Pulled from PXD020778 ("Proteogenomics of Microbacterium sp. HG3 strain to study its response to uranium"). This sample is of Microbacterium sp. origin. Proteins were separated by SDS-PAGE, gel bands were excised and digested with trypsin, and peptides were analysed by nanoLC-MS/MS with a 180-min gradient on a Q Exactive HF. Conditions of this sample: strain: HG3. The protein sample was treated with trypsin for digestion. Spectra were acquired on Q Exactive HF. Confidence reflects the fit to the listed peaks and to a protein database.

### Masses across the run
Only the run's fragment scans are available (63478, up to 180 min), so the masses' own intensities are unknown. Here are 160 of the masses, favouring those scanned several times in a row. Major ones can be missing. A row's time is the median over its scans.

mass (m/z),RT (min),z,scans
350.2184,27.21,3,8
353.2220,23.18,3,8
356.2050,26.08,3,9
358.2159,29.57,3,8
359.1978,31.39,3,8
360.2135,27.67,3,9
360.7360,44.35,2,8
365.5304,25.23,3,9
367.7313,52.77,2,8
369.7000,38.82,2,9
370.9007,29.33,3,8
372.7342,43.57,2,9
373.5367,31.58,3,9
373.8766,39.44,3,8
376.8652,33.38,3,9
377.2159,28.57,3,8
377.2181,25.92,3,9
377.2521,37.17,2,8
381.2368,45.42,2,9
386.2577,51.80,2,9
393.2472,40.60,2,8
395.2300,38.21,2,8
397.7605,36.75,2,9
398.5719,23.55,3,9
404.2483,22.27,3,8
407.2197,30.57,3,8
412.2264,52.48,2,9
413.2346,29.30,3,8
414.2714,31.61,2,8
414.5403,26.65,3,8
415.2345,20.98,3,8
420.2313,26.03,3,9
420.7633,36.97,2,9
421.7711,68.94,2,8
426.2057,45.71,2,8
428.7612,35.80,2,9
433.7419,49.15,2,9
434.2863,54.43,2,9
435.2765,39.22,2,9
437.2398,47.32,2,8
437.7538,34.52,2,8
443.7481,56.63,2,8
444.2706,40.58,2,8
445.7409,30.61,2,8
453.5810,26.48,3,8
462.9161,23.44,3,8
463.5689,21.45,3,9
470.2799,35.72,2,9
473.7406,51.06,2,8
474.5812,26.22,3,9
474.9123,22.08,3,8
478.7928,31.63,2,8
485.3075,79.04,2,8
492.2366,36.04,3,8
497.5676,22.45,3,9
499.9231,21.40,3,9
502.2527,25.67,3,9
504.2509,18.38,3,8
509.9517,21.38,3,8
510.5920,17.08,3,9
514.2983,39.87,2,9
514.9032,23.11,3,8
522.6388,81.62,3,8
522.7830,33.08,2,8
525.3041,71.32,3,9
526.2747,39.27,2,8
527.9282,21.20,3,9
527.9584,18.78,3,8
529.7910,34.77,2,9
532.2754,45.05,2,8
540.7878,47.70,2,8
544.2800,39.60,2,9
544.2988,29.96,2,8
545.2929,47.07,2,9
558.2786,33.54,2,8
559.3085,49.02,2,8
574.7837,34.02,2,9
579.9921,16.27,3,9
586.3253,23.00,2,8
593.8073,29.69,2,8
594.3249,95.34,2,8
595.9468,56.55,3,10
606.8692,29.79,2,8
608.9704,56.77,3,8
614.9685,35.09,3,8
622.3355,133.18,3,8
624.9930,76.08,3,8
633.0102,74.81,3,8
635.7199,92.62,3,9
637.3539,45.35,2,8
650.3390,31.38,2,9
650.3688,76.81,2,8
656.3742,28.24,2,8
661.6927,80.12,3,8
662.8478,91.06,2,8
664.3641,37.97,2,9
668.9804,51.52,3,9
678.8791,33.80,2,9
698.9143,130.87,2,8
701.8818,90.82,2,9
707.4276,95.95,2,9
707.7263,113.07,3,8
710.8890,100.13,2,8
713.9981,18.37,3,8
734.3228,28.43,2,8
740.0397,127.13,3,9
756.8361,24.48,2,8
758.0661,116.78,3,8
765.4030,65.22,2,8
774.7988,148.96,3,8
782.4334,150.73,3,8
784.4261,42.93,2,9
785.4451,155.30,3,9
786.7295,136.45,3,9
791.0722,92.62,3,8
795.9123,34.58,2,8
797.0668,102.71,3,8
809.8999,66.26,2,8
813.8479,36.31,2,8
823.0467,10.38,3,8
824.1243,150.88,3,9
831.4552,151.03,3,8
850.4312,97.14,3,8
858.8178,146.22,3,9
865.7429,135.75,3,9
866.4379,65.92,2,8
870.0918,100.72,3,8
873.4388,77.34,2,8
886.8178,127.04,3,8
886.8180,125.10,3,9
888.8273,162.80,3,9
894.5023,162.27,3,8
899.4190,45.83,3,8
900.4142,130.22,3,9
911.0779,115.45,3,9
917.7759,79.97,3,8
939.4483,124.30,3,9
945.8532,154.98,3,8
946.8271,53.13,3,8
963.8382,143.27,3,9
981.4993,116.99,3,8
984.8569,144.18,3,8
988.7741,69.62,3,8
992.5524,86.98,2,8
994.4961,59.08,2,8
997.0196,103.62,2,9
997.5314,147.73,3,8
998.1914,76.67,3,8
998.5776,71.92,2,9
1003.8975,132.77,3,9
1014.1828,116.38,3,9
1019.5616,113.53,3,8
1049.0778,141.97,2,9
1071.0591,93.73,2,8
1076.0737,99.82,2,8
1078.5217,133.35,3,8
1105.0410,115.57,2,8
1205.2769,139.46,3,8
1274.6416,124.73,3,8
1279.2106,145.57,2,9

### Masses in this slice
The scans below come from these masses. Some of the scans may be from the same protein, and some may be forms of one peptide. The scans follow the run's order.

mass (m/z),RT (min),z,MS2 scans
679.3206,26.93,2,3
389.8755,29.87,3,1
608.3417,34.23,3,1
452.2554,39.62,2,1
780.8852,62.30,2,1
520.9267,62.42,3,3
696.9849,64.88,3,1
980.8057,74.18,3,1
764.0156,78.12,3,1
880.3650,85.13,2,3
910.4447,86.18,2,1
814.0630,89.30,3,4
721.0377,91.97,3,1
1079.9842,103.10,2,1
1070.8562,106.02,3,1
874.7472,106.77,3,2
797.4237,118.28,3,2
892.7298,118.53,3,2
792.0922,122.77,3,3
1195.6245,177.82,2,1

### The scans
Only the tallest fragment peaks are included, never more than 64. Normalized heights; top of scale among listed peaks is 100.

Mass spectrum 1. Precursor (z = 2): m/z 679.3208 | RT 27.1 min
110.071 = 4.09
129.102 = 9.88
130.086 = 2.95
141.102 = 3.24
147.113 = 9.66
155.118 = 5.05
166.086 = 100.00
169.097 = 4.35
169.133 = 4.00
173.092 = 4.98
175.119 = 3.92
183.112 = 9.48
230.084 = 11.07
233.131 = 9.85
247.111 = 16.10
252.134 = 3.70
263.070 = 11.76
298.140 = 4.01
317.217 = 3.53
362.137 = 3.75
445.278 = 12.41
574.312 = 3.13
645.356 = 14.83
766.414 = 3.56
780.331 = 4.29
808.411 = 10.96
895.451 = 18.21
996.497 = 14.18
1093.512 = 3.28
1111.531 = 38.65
Peptide: VM(ox)DTSYAEGAGIK
Match probability: 99%
Protein: Peptide chain release factor 2 (prfB, A0ACD4BA32, Microbacterium maritypicum)
Annotated peaks: 147.113 = y1; 317.217 = y3; 445.278 = y5; 645.356 = y7; 808.411 = y8; 895.451 = y9; 996.497 = y10; 1111.531 = y11; 247.111 = b2; 362.137 = b3; 129.102 = y1-H2O; 130.086 = y1-NH3; 1093.512 = y11-H2O; 183.112 = b2-CH4SO; 298.140 = b3-CH4SO; 263.070 = int. M(ox)D

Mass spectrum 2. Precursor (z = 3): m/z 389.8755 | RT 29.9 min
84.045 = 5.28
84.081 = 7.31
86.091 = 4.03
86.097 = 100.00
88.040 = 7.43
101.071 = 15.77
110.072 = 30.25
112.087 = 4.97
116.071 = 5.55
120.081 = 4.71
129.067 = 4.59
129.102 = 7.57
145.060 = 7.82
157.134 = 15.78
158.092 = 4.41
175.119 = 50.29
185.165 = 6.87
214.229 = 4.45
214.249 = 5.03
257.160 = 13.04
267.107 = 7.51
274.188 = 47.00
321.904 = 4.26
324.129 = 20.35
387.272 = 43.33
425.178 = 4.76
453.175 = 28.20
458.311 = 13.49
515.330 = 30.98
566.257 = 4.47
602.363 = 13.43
Peptide: DAHEISGALVR
Match probability: 99%
Protein: Argininosuccinate lyase (argH, A0AAD3X464, Microbacterium maritypicum)
Annotated peaks: 175.119 = y1; 274.188 = y2; 387.272 = y3; 458.311 = y4; 515.330 = y5; 602.363 = y6; 324.129 = b3; 453.175 = b4; 566.257 = b5; 158.092 = y1-NH3; 257.160 = y2-NH3; 88.040 = a1; 425.178 = a4; 101.071 = int. GA-CO; 129.067 = int. GA; 145.060 = int. SG; 267.107 = int. HE; 84.045 = imm E-H2O; 86.097 = imm L/I; 110.072 = imm H; 112.087 = imm R-NH3

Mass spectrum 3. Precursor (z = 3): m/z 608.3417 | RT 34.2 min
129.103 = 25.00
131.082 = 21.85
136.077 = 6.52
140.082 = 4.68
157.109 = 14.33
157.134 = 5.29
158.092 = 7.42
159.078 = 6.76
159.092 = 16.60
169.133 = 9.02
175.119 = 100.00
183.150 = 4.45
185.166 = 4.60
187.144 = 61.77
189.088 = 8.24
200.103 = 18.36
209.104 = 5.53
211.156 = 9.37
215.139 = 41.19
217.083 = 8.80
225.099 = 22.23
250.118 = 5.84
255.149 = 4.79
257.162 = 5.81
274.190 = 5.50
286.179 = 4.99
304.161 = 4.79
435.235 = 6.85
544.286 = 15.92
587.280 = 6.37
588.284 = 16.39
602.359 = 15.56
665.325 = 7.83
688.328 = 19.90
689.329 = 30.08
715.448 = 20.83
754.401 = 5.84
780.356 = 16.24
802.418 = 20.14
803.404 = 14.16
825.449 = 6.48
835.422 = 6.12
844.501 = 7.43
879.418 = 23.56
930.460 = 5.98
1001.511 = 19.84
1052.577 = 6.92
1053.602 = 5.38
Relative to scan 2, this peptide measures about 655.40 Da heavier. Shared peaks include scan 2's y1, y2 and y6.
Peptide: RVPFRDAHEISGALVR
Match probability: 90%
Protein: Argininosuccinate lyase (argH, A0AAD3X464, Microbacterium maritypicum)
Annotated peaks: 175.119 = y1; 274.190 = y2; 602.359 = y6; 715.448 = y7; 844.501 = y8; 1052.577 = y10; 157.109 = y1-H2O; 158.092 = y1-NH3; 257.162 = y2-NH3; 754.401 = b6-NH3; 825.449 = b7-NH3

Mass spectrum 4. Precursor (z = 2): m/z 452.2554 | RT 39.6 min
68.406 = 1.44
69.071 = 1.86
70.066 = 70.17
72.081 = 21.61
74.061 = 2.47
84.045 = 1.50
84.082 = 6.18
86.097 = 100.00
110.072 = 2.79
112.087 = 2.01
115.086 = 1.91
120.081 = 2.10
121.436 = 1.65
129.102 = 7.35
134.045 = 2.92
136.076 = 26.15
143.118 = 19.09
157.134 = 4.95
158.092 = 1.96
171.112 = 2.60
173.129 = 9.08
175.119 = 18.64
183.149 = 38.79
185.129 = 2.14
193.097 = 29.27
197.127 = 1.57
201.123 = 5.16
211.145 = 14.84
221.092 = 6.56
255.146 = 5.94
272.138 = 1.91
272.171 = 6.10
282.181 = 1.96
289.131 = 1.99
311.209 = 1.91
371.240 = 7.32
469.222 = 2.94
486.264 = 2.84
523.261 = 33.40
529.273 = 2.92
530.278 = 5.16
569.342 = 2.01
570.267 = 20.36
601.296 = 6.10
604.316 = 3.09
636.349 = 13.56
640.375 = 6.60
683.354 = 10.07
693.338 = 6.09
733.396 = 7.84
Peptide: GLPLAYNR
Match probability: 95%
Protein: Argininosuccinate lyase (argH, A0AAD3X464, Microbacterium maritypicum)
Annotated peaks: 175.119 = y1; 523.261 = y4; 636.349 = y5; 733.396 = y6; 171.112 = b2; 158.092 = y1-NH3; 272.138 = y2-NH3; 143.118 = a2; 157.134 = int. LA-CO; 183.149 = int. LP-CO; 185.129 = int. LA; 211.145 = int. LP; 282.181 = int. PLA; 70.066 = imm P; 86.097 = imm L/I; 112.087 = imm R-NH3; 136.076 = imm Y
Likely interfering peptide: IREGIAIDDVPR/3 at m/z 451.92, with 272.171 = y2; 371.240 = y3; 486.264 = y4; 569.342 = b5; 601.296 = y5; 640.375 = b6

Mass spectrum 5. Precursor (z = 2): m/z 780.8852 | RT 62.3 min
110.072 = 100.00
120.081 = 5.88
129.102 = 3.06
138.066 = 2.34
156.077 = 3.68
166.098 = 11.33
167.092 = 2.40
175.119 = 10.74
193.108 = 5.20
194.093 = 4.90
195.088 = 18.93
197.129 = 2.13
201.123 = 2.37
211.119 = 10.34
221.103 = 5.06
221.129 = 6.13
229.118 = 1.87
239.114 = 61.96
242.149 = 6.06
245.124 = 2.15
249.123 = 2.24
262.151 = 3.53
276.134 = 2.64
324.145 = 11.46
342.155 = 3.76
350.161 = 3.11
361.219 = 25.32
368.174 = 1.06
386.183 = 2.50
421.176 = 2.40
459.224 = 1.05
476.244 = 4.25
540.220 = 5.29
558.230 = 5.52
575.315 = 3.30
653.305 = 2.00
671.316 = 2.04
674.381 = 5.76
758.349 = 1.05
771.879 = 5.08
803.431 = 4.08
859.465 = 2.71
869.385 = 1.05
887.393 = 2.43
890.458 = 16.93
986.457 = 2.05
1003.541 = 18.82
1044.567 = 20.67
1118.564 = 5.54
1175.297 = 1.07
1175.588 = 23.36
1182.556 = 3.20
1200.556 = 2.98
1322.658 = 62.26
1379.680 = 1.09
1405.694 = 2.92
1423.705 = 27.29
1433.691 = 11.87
Peptide: HTFGDISEVVDVSR
Match probability: 99%
Protein: Peptide chain release factor 2 (prfB, A0ACD4BA32, Microbacterium maritypicum)
Annotated peaks: 175.119 = y1; 262.151 = y2; 361.219 = y3; 476.244 = y4; 575.315 = y5; 674.381 = y6; 803.431 = y7; 890.458 = y8; 1003.541 = y9; 1118.564 = y10; 1175.588 = y11; 1322.658 = y12; 1423.705 = y13; 239.114 = b2; 386.183 = b3; 558.230 = b5; 671.316 = b6; 758.349 = b7; 887.393 = b8; 986.457 = b9; 1200.556 = b11; 245.124 = y2-NH3; 459.224 = y4-NH3; 1405.694 = y13-H2O; 221.103 = b2-H2O; 368.174 = b3-H2O; 540.220 = b5-H2O; 653.305 = b6-H2O; 869.385 = b8-H2O; 211.119 = a2; 771.879 = precursor-H2O(2+); 201.123 = int. IS; 221.129 = int. TF-CO; 229.118 = int. DI; 249.123 = int. TF; 110.072 = imm H; 120.081 = imm F

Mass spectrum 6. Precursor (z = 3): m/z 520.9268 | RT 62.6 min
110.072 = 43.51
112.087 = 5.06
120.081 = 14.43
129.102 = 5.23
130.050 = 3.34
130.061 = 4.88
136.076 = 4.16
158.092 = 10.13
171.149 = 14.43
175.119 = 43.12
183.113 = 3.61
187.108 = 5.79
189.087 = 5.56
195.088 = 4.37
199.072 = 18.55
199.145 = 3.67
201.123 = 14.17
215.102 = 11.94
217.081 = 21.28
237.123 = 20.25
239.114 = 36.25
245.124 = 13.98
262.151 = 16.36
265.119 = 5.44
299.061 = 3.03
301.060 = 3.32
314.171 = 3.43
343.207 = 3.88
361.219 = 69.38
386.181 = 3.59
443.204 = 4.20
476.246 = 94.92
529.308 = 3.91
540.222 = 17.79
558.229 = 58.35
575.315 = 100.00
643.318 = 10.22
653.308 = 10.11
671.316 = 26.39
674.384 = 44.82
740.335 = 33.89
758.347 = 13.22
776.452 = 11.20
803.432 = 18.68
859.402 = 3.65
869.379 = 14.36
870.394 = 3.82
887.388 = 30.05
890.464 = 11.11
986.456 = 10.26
The same neutral mass as scan 5, in a different charge state and at about the same time. The peaks in common include scan 5's y1, y2, y3, y4, y5, y6, y7 and y8.
Peptide: HTFGDISEVVDVSR
Match probability: 99%
Protein: Peptide chain release factor 2 (prfB, A0ACD4BA32, Microbacterium maritypicum)
Annotated peaks: 175.119 = y1; 262.151 = y2; 361.219 = y3; 476.246 = y4; 575.315 = y5; 674.384 = y6; 803.432 = y7; 890.464 = y8; 239.114 = b2; 386.181 = b3; 443.204 = b4; 558.229 = b5; 671.316 = b6; 758.347 = b7; 887.388 = b8; 986.456 = b9; 158.092 = y1-NH3; 245.124 = y2-NH3; 343.207 = y3-H2O; 540.222 = b5-H2O; 653.308 = b6-H2O; 740.335 = b7-H2O; 869.379 = b8-H2O; 643.318 = a6; 171.149 = int. VV-CO; 183.113 = int. IS-H2O; 187.108 = int. VS; 189.087 = int. SE-CO; 199.072 = int. SE-H2O; 199.145 = int. VV; 201.123 = int. IS; 215.102 = int. VD; 217.081 = int. SE; 314.171 = int. VVD; 110.072 = imm H; 112.087 = imm R-NH3; 120.081 = imm F

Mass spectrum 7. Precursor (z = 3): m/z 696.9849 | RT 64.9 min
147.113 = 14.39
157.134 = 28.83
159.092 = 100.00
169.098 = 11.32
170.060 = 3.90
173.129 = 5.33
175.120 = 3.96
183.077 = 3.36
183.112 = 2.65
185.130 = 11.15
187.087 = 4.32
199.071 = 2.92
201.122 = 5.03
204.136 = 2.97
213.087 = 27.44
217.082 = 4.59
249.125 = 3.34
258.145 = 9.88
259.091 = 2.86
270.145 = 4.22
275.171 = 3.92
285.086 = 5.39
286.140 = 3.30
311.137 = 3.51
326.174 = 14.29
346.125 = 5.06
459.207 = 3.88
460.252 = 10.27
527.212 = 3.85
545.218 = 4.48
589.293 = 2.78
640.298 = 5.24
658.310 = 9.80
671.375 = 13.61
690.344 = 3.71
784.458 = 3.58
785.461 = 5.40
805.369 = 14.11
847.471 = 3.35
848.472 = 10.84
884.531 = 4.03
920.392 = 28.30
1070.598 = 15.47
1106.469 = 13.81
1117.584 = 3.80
Peptide: LSEEAGAPDLWDDTENAQK
Match probability: 99%
Protein: Peptide chain release factor 2 (prfB, A0ACD4BA32, Microbacterium maritypicum)
Annotated peaks: 147.113 = y1; 275.171 = y2; 460.252 = y4; 589.293 = y5; 690.344 = y6; 805.369 = y7; 920.392 = y8; 1106.469 = y9; 201.122 = b2; 459.207 = b4; 658.310 = b7; 258.145 = y2-NH3; 286.140 = y5-H2O(2+); 545.218 = y9-NH3(2+); 183.112 = b2-H2O; 640.298 = b7-H2O; 173.129 = a2; 169.098 = int. AP; 199.071 = int. SE-H2O; 213.087 = int. PD; 217.082 = int. SE; 259.091 = int. EE; 326.174 = int. PDL; 346.125 = int. SEE; 159.092 = imm W

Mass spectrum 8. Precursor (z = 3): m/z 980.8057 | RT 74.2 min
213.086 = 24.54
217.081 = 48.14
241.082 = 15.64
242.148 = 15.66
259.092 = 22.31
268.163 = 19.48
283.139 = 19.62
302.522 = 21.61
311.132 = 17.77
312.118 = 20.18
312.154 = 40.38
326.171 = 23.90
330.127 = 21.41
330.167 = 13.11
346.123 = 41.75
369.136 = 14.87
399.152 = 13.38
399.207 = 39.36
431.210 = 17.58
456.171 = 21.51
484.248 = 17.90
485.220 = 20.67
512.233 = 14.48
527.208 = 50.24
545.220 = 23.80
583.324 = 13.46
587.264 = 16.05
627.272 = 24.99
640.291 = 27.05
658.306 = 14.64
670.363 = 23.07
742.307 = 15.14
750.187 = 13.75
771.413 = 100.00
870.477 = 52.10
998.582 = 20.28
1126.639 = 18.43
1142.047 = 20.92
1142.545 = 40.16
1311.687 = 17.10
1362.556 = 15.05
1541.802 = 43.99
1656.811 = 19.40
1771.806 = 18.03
Compared with scan 7, the neutral mass is about 851.46 Da heavier. Shared peaks include that scan's b7. Shifted by that mass: scan 7's y1 to 998.582 (y9 here), y2 to 1126.639 (y10 here), y4 to 1311.687 (y12 here), y6 to 1541.802 (y14 here), y7 to 1656.811 (y15 here).
Peptide: LSEEAGAPDLWDDTENAQKVTSALSHR
Match probability: 99%
Protein: Peptide chain release factor 2 (prfB, A0ACD4BA32, Microbacterium maritypicum)
Annotated peaks: 399.207 = y3; 583.324 = y5; 670.363 = y6; 771.413 = y7; 870.477 = y8; 998.582 = y9; 1126.639 = y10; 1311.687 = y12; 1541.802 = y14; 1656.811 = y15; 1142.047 = y20(2+); 330.167 = b3; 587.264 = b6; 658.306 = b7; 312.154 = b3-H2O; 512.233 = b5-H2O; 640.291 = b7-H2O; 213.086 = int. PD; 217.081 = int. SE; 241.082 = int. EE-H2O; 259.092 = int. EE; 312.118 = int. EEA-H2O; 326.171 = int. PDL; 330.127 = int. EEA; 346.123 = int. SEE; 627.272 = int. PDLWD; 742.307 = int. PDLWDD; 1142.545 = y20(2+) isotope

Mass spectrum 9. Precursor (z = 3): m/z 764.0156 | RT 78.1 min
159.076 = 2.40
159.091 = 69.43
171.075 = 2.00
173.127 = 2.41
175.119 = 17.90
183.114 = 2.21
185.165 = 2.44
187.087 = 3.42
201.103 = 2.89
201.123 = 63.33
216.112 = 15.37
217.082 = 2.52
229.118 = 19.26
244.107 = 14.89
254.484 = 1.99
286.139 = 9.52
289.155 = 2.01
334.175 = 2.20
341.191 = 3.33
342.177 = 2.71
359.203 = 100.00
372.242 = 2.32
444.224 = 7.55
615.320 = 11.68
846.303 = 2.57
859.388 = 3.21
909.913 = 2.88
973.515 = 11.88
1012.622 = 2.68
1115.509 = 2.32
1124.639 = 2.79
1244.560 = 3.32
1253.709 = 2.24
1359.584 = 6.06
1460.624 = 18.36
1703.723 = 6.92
Peptide: DLGWTDEQQEDPFRVDPSR
Match probability: 90%
Annotated peaks: 175.119 = y1; 359.203 = y3; 973.515 = y8; 909.913 = y15(2+); 229.118 = b2; 286.139 = b3; 341.191 = y3-H2O; 342.177 = y3-NH3; 201.123 = a2; 216.112 = int. GW-CO; 217.082 = int. TD; 244.107 = int. GW; 615.320 = int. PFRVD; 159.091 = imm W

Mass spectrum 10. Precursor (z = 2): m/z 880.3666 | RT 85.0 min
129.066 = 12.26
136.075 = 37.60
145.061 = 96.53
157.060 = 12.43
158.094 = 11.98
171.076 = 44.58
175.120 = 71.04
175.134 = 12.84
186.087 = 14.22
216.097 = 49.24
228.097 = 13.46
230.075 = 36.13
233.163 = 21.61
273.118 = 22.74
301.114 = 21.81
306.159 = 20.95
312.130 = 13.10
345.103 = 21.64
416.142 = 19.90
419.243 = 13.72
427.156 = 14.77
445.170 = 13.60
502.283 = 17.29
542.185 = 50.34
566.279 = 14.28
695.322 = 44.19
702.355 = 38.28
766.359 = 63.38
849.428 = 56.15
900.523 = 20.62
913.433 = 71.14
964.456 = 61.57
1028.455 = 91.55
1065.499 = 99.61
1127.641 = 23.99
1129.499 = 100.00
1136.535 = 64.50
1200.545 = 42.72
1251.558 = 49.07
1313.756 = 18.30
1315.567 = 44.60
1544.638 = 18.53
Peptide: SGAGGDDATDFAEM(ox)LMR
Match probability: 98%
Protein: Peptide chain release factor 2 (prfB, A0ACD4BA32, Microbacterium maritypicum)
Annotated peaks: 175.120 = y1; 306.159 = y2; 419.243 = y3; 566.279 = y4; 695.322 = y5; 766.359 = y6; 913.433 = y7; 1028.455 = y8; 1129.499 = y9; 1200.545 = y10; 1315.567 = y11; 1544.638 = y14; 145.061 = b2; 216.097 = b3; 273.118 = b4; 445.170 = b6; 158.094 = y1-NH3; 502.283 = y4-CH4SO; 849.428 = y7-CH4SO; 964.456 = y8-CH4SO; 1065.499 = y9-CH4SO; 1136.535 = y10-CH4SO; 312.130 = b5-H2O; 427.156 = b6-H2O; 542.185 = b7-H2O; 129.066 = int. GA; 186.087 = int. GAG; 301.114 = int. AGGD; 345.103 = int. GGDD

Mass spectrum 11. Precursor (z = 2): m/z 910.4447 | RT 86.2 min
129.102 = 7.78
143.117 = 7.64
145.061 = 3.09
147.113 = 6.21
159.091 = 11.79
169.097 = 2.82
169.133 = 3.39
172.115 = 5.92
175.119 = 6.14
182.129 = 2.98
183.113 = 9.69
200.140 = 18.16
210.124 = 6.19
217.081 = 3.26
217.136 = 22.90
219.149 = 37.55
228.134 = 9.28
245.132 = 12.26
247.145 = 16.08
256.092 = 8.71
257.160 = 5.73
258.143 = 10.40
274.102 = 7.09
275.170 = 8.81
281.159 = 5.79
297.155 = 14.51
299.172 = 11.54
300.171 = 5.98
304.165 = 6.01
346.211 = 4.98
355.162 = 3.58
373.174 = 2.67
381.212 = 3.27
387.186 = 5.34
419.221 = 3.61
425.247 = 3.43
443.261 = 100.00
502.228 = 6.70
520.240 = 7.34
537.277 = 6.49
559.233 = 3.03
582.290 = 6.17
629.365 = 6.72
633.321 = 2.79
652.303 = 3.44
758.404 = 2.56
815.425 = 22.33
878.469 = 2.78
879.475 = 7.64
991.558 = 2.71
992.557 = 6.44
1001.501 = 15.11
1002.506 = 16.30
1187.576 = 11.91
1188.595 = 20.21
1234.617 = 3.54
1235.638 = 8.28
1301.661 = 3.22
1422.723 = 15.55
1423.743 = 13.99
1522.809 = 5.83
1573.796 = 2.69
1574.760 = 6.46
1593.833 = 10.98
Peptide: FVGSEIWWGESVPAQK
Match probability: 90%
Annotated peaks: 147.113 = y1; 275.170 = y2; 346.211 = y3; 443.261 = y4; 629.365 = y6; 758.404 = y7; 815.425 = y8; 1001.501 = y9; 1187.576 = y10; 247.145 = b2; 304.165 = b3; 520.240 = b5; 633.321 = b6; 129.102 = y1-H2O; 257.160 = y2-H2O; 258.143 = y2-NH3; 425.247 = y4-H2O; 502.228 = b5-H2O; 219.149 = a2; 145.061 = int. GS; 169.097 = int. PA; 217.081 = int. SE; 256.092 = int. GSE-H2O; 274.102 = int. GSE; 297.155 = int. PAQ; 300.171 = int. IW; 373.174 = int. VGSE; 387.186 = int. GSEI; 559.233 = int. WWGE; 159.091 = imm W; 1002.506 = y9 isotope

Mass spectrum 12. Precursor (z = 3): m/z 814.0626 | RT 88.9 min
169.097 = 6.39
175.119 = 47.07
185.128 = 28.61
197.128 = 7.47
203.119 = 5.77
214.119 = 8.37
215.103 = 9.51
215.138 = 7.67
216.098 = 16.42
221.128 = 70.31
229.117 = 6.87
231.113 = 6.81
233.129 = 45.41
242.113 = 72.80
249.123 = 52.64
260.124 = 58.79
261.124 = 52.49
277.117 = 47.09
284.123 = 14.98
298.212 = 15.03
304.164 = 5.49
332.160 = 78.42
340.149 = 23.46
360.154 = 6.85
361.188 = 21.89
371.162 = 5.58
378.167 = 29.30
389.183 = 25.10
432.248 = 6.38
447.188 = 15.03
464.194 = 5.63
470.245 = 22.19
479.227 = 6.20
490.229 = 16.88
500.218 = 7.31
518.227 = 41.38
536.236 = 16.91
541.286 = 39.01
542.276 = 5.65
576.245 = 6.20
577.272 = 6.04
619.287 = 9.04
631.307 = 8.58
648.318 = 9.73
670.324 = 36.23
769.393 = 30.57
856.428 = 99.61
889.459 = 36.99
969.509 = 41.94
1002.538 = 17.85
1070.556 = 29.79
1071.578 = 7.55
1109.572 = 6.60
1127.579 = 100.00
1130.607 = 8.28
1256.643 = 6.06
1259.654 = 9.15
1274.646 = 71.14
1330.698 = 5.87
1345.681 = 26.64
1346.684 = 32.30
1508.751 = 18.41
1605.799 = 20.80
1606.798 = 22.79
Peptide: SATFEIDAPYAFGTISVEAGTHR
Match probability: 99%
Protein: Peptide chain release factor 2 (prfB, A0ACD4BA32, Microbacterium maritypicum)
Annotated peaks: 175.119 = y1; 470.245 = y4; 541.286 = y5; 670.324 = y6; 769.393 = y7; 856.428 = y8; 969.509 = y9; 1070.556 = y10; 1127.579 = y11; 1274.646 = y12; 1345.681 = y13; 1508.751 = y14; 1605.799 = y15; 260.124 = b3; 536.236 = b5; 1109.572 = y11-H2O; 1256.643 = y12-H2O; 242.113 = b3-H2O; 389.183 = b4-H2O; 518.227 = b5-H2O; 631.307 = b6-H2O; 169.097 = int. AP; 197.128 = int. TI-H2O; 215.138 = int. TI; 221.128 = int. TF-CO; 229.117 = int. ID; 231.113 = int. TF-H2O; 233.129 = int. PY-CO; 249.123 = int. TF; 261.124 = int. PY; 277.117 = int. FE; 284.123 = int. DAP; 332.160 = int. APY; 360.154 = int. TFE-H2O; 378.167 = int. TFE; 447.188 = int. DAPY; 479.227 = int. PYAF; 1346.684 = y13 isotope; 1606.798 = y15 isotope

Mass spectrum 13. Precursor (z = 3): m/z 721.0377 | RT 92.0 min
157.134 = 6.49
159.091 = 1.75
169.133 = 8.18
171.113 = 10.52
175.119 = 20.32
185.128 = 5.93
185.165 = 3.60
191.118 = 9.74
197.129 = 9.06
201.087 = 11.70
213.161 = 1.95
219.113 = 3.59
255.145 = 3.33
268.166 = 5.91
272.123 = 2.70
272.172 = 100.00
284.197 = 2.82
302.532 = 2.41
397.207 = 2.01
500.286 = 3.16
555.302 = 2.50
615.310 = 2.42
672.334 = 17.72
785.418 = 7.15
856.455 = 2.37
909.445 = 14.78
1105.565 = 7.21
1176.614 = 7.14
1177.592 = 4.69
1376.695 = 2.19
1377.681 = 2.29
Peptide: AFYERIEPVAEALGDLDPR
Match probability: 99%
Protein: EfeM/EfeO family lipoprotein (NMQ05_10435, A0ACD4B1M9, Microbacterium maritypicum)
Annotated peaks: 175.119 = y1; 272.172 = y2; 500.286 = y4; 615.310 = y5; 672.334 = y6; 785.418 = y7; 856.455 = y8; 219.113 = b2; 909.445 = b7; 1105.565 = b9; 1176.614 = b10; 1376.695 = b12; 255.145 = y2-NH3; 191.118 = a2; 157.134 = int. AL-CO; 169.133 = int. PV-CO; 171.113 = int. VA; 185.128 = int. AL; 197.129 = int. PV; 201.087 = int. AE; 268.166 = int. PVA; 272.123 = int. AEA; 397.207 = int. EPVA

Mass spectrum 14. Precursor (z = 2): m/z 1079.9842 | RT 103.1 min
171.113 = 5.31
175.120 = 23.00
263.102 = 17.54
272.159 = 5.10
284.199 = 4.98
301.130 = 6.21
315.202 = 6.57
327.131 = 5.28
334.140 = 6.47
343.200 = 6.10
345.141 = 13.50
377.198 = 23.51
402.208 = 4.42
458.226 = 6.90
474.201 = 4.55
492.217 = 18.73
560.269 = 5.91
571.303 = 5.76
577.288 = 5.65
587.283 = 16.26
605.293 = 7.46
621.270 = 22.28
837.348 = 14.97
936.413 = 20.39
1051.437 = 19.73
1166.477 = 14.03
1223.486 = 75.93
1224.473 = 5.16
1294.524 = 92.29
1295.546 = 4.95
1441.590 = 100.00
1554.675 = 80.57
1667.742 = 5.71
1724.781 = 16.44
Peptide: FDATGILFAGDDVTDEDAMR
Match probability: 99%
Protein: Trehalose 6-phosphate phosphatase (otsB, A0AAD3X4K7, Microbacterium maritypicum)
Annotated peaks: 175.120 = y1; 377.198 = y3; 621.270 = y5; 837.348 = y7; 936.413 = y8; 1051.437 = y9; 1166.477 = y10; 1223.486 = y11; 1294.524 = y12; 1441.590 = y13; 1554.675 = y14; 1724.781 = y16; 263.102 = b2; 334.140 = b3; 492.217 = b5; 605.293 = b6; 1667.742 = b16; 474.201 = b5-H2O; 587.283 = b6-H2O; 171.113 = int. GI; 272.159 = int. TGI; 284.199 = int. GIL; 343.200 = int. ATGI; 345.141 = int. DATG

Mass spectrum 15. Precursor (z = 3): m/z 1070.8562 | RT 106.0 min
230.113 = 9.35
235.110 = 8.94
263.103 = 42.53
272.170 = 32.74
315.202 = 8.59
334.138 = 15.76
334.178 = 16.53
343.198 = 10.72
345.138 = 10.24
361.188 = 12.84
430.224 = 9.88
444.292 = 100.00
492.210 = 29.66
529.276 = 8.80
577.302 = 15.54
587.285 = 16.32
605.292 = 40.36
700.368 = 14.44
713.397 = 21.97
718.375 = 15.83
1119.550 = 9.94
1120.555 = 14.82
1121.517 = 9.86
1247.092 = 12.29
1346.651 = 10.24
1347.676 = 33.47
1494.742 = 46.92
Peptide: FDATGILFAGDDVTDEDAM(ox)RVLEPGDLGVR
Match probability: 45%
Other candidates: FDATGILFAGDDVTDEDAM(ox)RVLQPGDLGVR with an M+1 precursor (prob. 15%)
Protein: Trehalose 6-phosphate phosphatase (otsB, A0AAD3X4K7, Microbacterium maritypicum), if the peptide is right
Annotated peaks (best match): 444.292 = y4; 713.397 = y7; 1247.092 = y23(2+); 263.103 = b2; 334.138 = b3; 492.210 = b5; 605.292 = b6; 718.375 = b7; 587.285 = b6-H2O; 700.368 = b7-H2O; 235.110 = a2; 577.302 = a6; 230.113 = int. ATG; 343.198 = int. ATGI; 345.138 = int. DATG

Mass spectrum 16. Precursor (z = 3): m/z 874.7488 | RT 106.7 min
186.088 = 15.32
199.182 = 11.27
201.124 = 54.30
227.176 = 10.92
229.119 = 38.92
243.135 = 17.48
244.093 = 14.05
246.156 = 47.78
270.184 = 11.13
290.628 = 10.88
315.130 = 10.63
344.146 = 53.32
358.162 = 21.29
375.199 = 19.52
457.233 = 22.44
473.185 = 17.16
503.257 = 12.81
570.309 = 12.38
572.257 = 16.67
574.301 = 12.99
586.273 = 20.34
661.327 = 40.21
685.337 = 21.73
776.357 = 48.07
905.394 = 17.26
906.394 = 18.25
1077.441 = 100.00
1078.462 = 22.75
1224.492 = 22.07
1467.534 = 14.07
Peptide: LDDLEVLIGLANEM(ox)GDEDSAQEAR with an M+3 precursor
Match probability: 98%
Protein: Peptide chain release factor 2 (prfB, A0ACD4BA32, Microbacterium maritypicum)
Annotated peaks: 246.156 = y2; 375.199 = y3; 503.257 = y4; 574.301 = y5; 661.327 = y6; 776.357 = y7; 905.394 = y8; 1077.441 = y10; 1224.492 = y11; 229.119 = b2; 344.146 = b3; 457.233 = b4; 586.273 = b5; 685.337 = b6; 201.124 = a2; 186.088 = int. AN; 199.182 = int. LI-CO; 227.176 = int. LI; 243.135 = int. LE; 244.093 = int. NE; 315.130 = int. ANE; 358.162 = int. DLE; 473.185 = int. DDLE; 906.394 = y8 isotope

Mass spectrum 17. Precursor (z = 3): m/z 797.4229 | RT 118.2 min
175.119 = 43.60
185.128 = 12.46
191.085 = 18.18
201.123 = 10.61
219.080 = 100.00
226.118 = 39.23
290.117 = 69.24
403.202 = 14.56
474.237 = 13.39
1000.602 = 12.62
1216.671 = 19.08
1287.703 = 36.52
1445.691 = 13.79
Peptide: M(ox)AALAPQGFSLATDVAEWLVKR
Match probability: 90%
Protein: Argininosuccinate lyase (argH, A0AAD3X464, Microbacterium maritypicum)
Annotated peaks: 175.119 = y1; 1000.602 = y8; 1216.671 = y10; 1287.703 = y11; 219.080 = b2; 290.117 = b3; 403.202 = b4; 474.237 = b5; 226.118 = b3-CH4SO; 191.085 = a2; 185.128 = int. AL; 201.123 = int. SL

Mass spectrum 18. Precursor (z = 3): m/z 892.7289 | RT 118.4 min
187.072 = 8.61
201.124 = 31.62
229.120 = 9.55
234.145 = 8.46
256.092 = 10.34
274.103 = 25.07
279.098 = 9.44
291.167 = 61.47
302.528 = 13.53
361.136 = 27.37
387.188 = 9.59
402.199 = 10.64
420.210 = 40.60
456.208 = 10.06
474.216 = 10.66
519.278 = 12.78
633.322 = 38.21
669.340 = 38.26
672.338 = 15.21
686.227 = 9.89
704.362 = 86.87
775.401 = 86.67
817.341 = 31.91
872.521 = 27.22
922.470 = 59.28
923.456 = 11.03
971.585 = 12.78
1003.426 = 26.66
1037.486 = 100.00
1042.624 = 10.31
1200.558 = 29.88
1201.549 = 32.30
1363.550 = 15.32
Peptide: ISGEEDWWSGTDLYDFAANVEGSK
Match probability: 99%
Protein: EfeM/EfeO family lipoprotein (NMQ05_10435, A0ACD4B1M9, Microbacterium maritypicum)
Annotated peaks: 234.145 = y2; 291.167 = y3; 420.210 = y4; 519.278 = y5; 633.322 = y6; 704.362 = y7; 775.401 = y8; 922.470 = y9; 1037.486 = y10; 1200.558 = y11; 201.124 = b2; 387.188 = b4; 817.341 = b7; 1003.426 = b8; 1363.550 = b12; 402.199 = y4-H2O; 187.072 = int. GE; 229.120 = int. DL; 256.092 = int. SGE-H2O; 274.103 = int. SGE; 279.098 = int. YD; 361.136 = int. SGTD

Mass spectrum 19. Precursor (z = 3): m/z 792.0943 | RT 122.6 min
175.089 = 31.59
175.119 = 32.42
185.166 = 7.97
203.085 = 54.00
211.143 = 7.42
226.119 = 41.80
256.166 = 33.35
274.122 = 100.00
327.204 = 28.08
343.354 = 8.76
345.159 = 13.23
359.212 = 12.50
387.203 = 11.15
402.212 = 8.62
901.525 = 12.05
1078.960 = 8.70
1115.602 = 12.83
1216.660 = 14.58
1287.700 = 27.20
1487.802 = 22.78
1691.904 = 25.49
Against scan 17, the neutral mass is about 15.99 Da lighter. The peaks in common include scan 17's y1, y10 and y11.
Peptide: MAALAPQGFSLATDVAEWLVKR
Match probability: 90%
Protein: Argininosuccinate lyase (argH, A0AAD3X464, Microbacterium maritypicum)
Annotated peaks: 175.119 = y1; 901.525 = y7; 1115.602 = y9; 1216.660 = y10; 1287.700 = y11; 1487.802 = y13; 1691.904 = y15; 203.085 = b2; 274.122 = b3; 387.203 = b4; 175.089 = a2; 359.212 = a4; 226.119 = int. PQ; 256.166 = int. AAL; 327.204 = int. AALA

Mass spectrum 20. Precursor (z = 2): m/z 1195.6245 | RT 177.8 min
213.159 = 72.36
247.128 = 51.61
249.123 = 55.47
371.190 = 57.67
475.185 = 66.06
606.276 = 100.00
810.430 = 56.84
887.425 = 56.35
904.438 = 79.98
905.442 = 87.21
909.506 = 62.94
Peptide: EFTDLINALAEPLSQLTSTVLD
Match probability: 60%
Protein: EfeM/EfeO family lipoprotein (NMQ05_10435, A0ACD4B1M9, Microbacterium maritypicum), if the peptide is right
Annotated peaks: 247.128 = y2; 606.276 = b5; 904.438 = b8; 475.185 = b4-H2O; 887.425 = b8-NH3; 249.123 = a2; 213.159 = int. VL; 905.442 = b8 isotope

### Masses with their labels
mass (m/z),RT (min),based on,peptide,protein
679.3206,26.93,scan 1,VM(ox)DTSYAEGAGIK,prfB
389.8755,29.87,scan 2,DAHEISGALVR,argH
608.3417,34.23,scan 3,RVPFRDAHEISGALVR,argH
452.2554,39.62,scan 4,GLPLAYNR,argH
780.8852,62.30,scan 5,HTFGDISEVVDVSR,prfB
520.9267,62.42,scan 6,HTFGDISEVVDVSR,prfB
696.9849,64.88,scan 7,LSEEAGAPDLWDDTENAQK,prfB
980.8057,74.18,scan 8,LSEEAGAPDLWDDTENAQKVTSALSHR,prfB
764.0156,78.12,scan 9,DLGWTDEQQEDPFRVDPSR,-
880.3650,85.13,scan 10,SGAGGDDATDFAEM(ox)LMR,prfB
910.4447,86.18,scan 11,FVGSEIWWGESVPAQK,-
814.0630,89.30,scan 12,SATFEIDAPYAFGTISVEAGTHR,prfB
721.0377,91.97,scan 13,AFYERIEPVAEALGDLDPR,EfeM/EfeO family lipoprotein (A0ACD4B1M9)
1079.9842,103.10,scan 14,FDATGILFAGDDVTDEDAMR,otsB
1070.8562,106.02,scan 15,FDATGILFAGDDVTDEDAM(ox)RVLEPGDLGVR (only a guess),"otsB, if the peptide is right"
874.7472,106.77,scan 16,LDDLEVLIGLANEM(ox)GDEDSAQEAR with an M+3 precursor,prfB
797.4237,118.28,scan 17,M(ox)AALAPQGFSLATDVAEWLVKR,argH
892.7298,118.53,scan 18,ISGEEDWWSGTDLYDFAANVEGSK,EfeM/EfeO family lipoprotein (A0ACD4B1M9)
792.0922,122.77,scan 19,MAALAPQGFSLATDVAEWLVKR,argH
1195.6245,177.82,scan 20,EFTDLINALAEPLSQLTSTVLD (uncertain),"EfeM/EfeO family lipoprotein (A0ACD4B1M9), if the peptide is right"

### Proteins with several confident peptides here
- Scans 1, 5, 6, 7, 8, 10, 12 and 16: 7 peptides of Peptide chain release factor 2 (prfB, A0ACD4BA32, Microbacterium maritypicum). These scans cover residues 15-28, 36-62, 76-99, 133-149 and 164-199 of its 369 residues.
- Scans 2, 3, 4, 17 and 19: 4 peptides of Argininosuccinate lyase (argH, A0AAD3X464, Microbacterium maritypicum). These scans cover residues 323-330 and 367-404 of its 476 residues.
- Scans 13 and 18: 2 peptides of EfeM/EfeO family lipoprotein (NMQ05_10435, A0ACD4B1M9, Microbacterium maritypicum). These scans cover residues 186-204 and 308-331 of its 410 residues. Scan 20 may belong here too.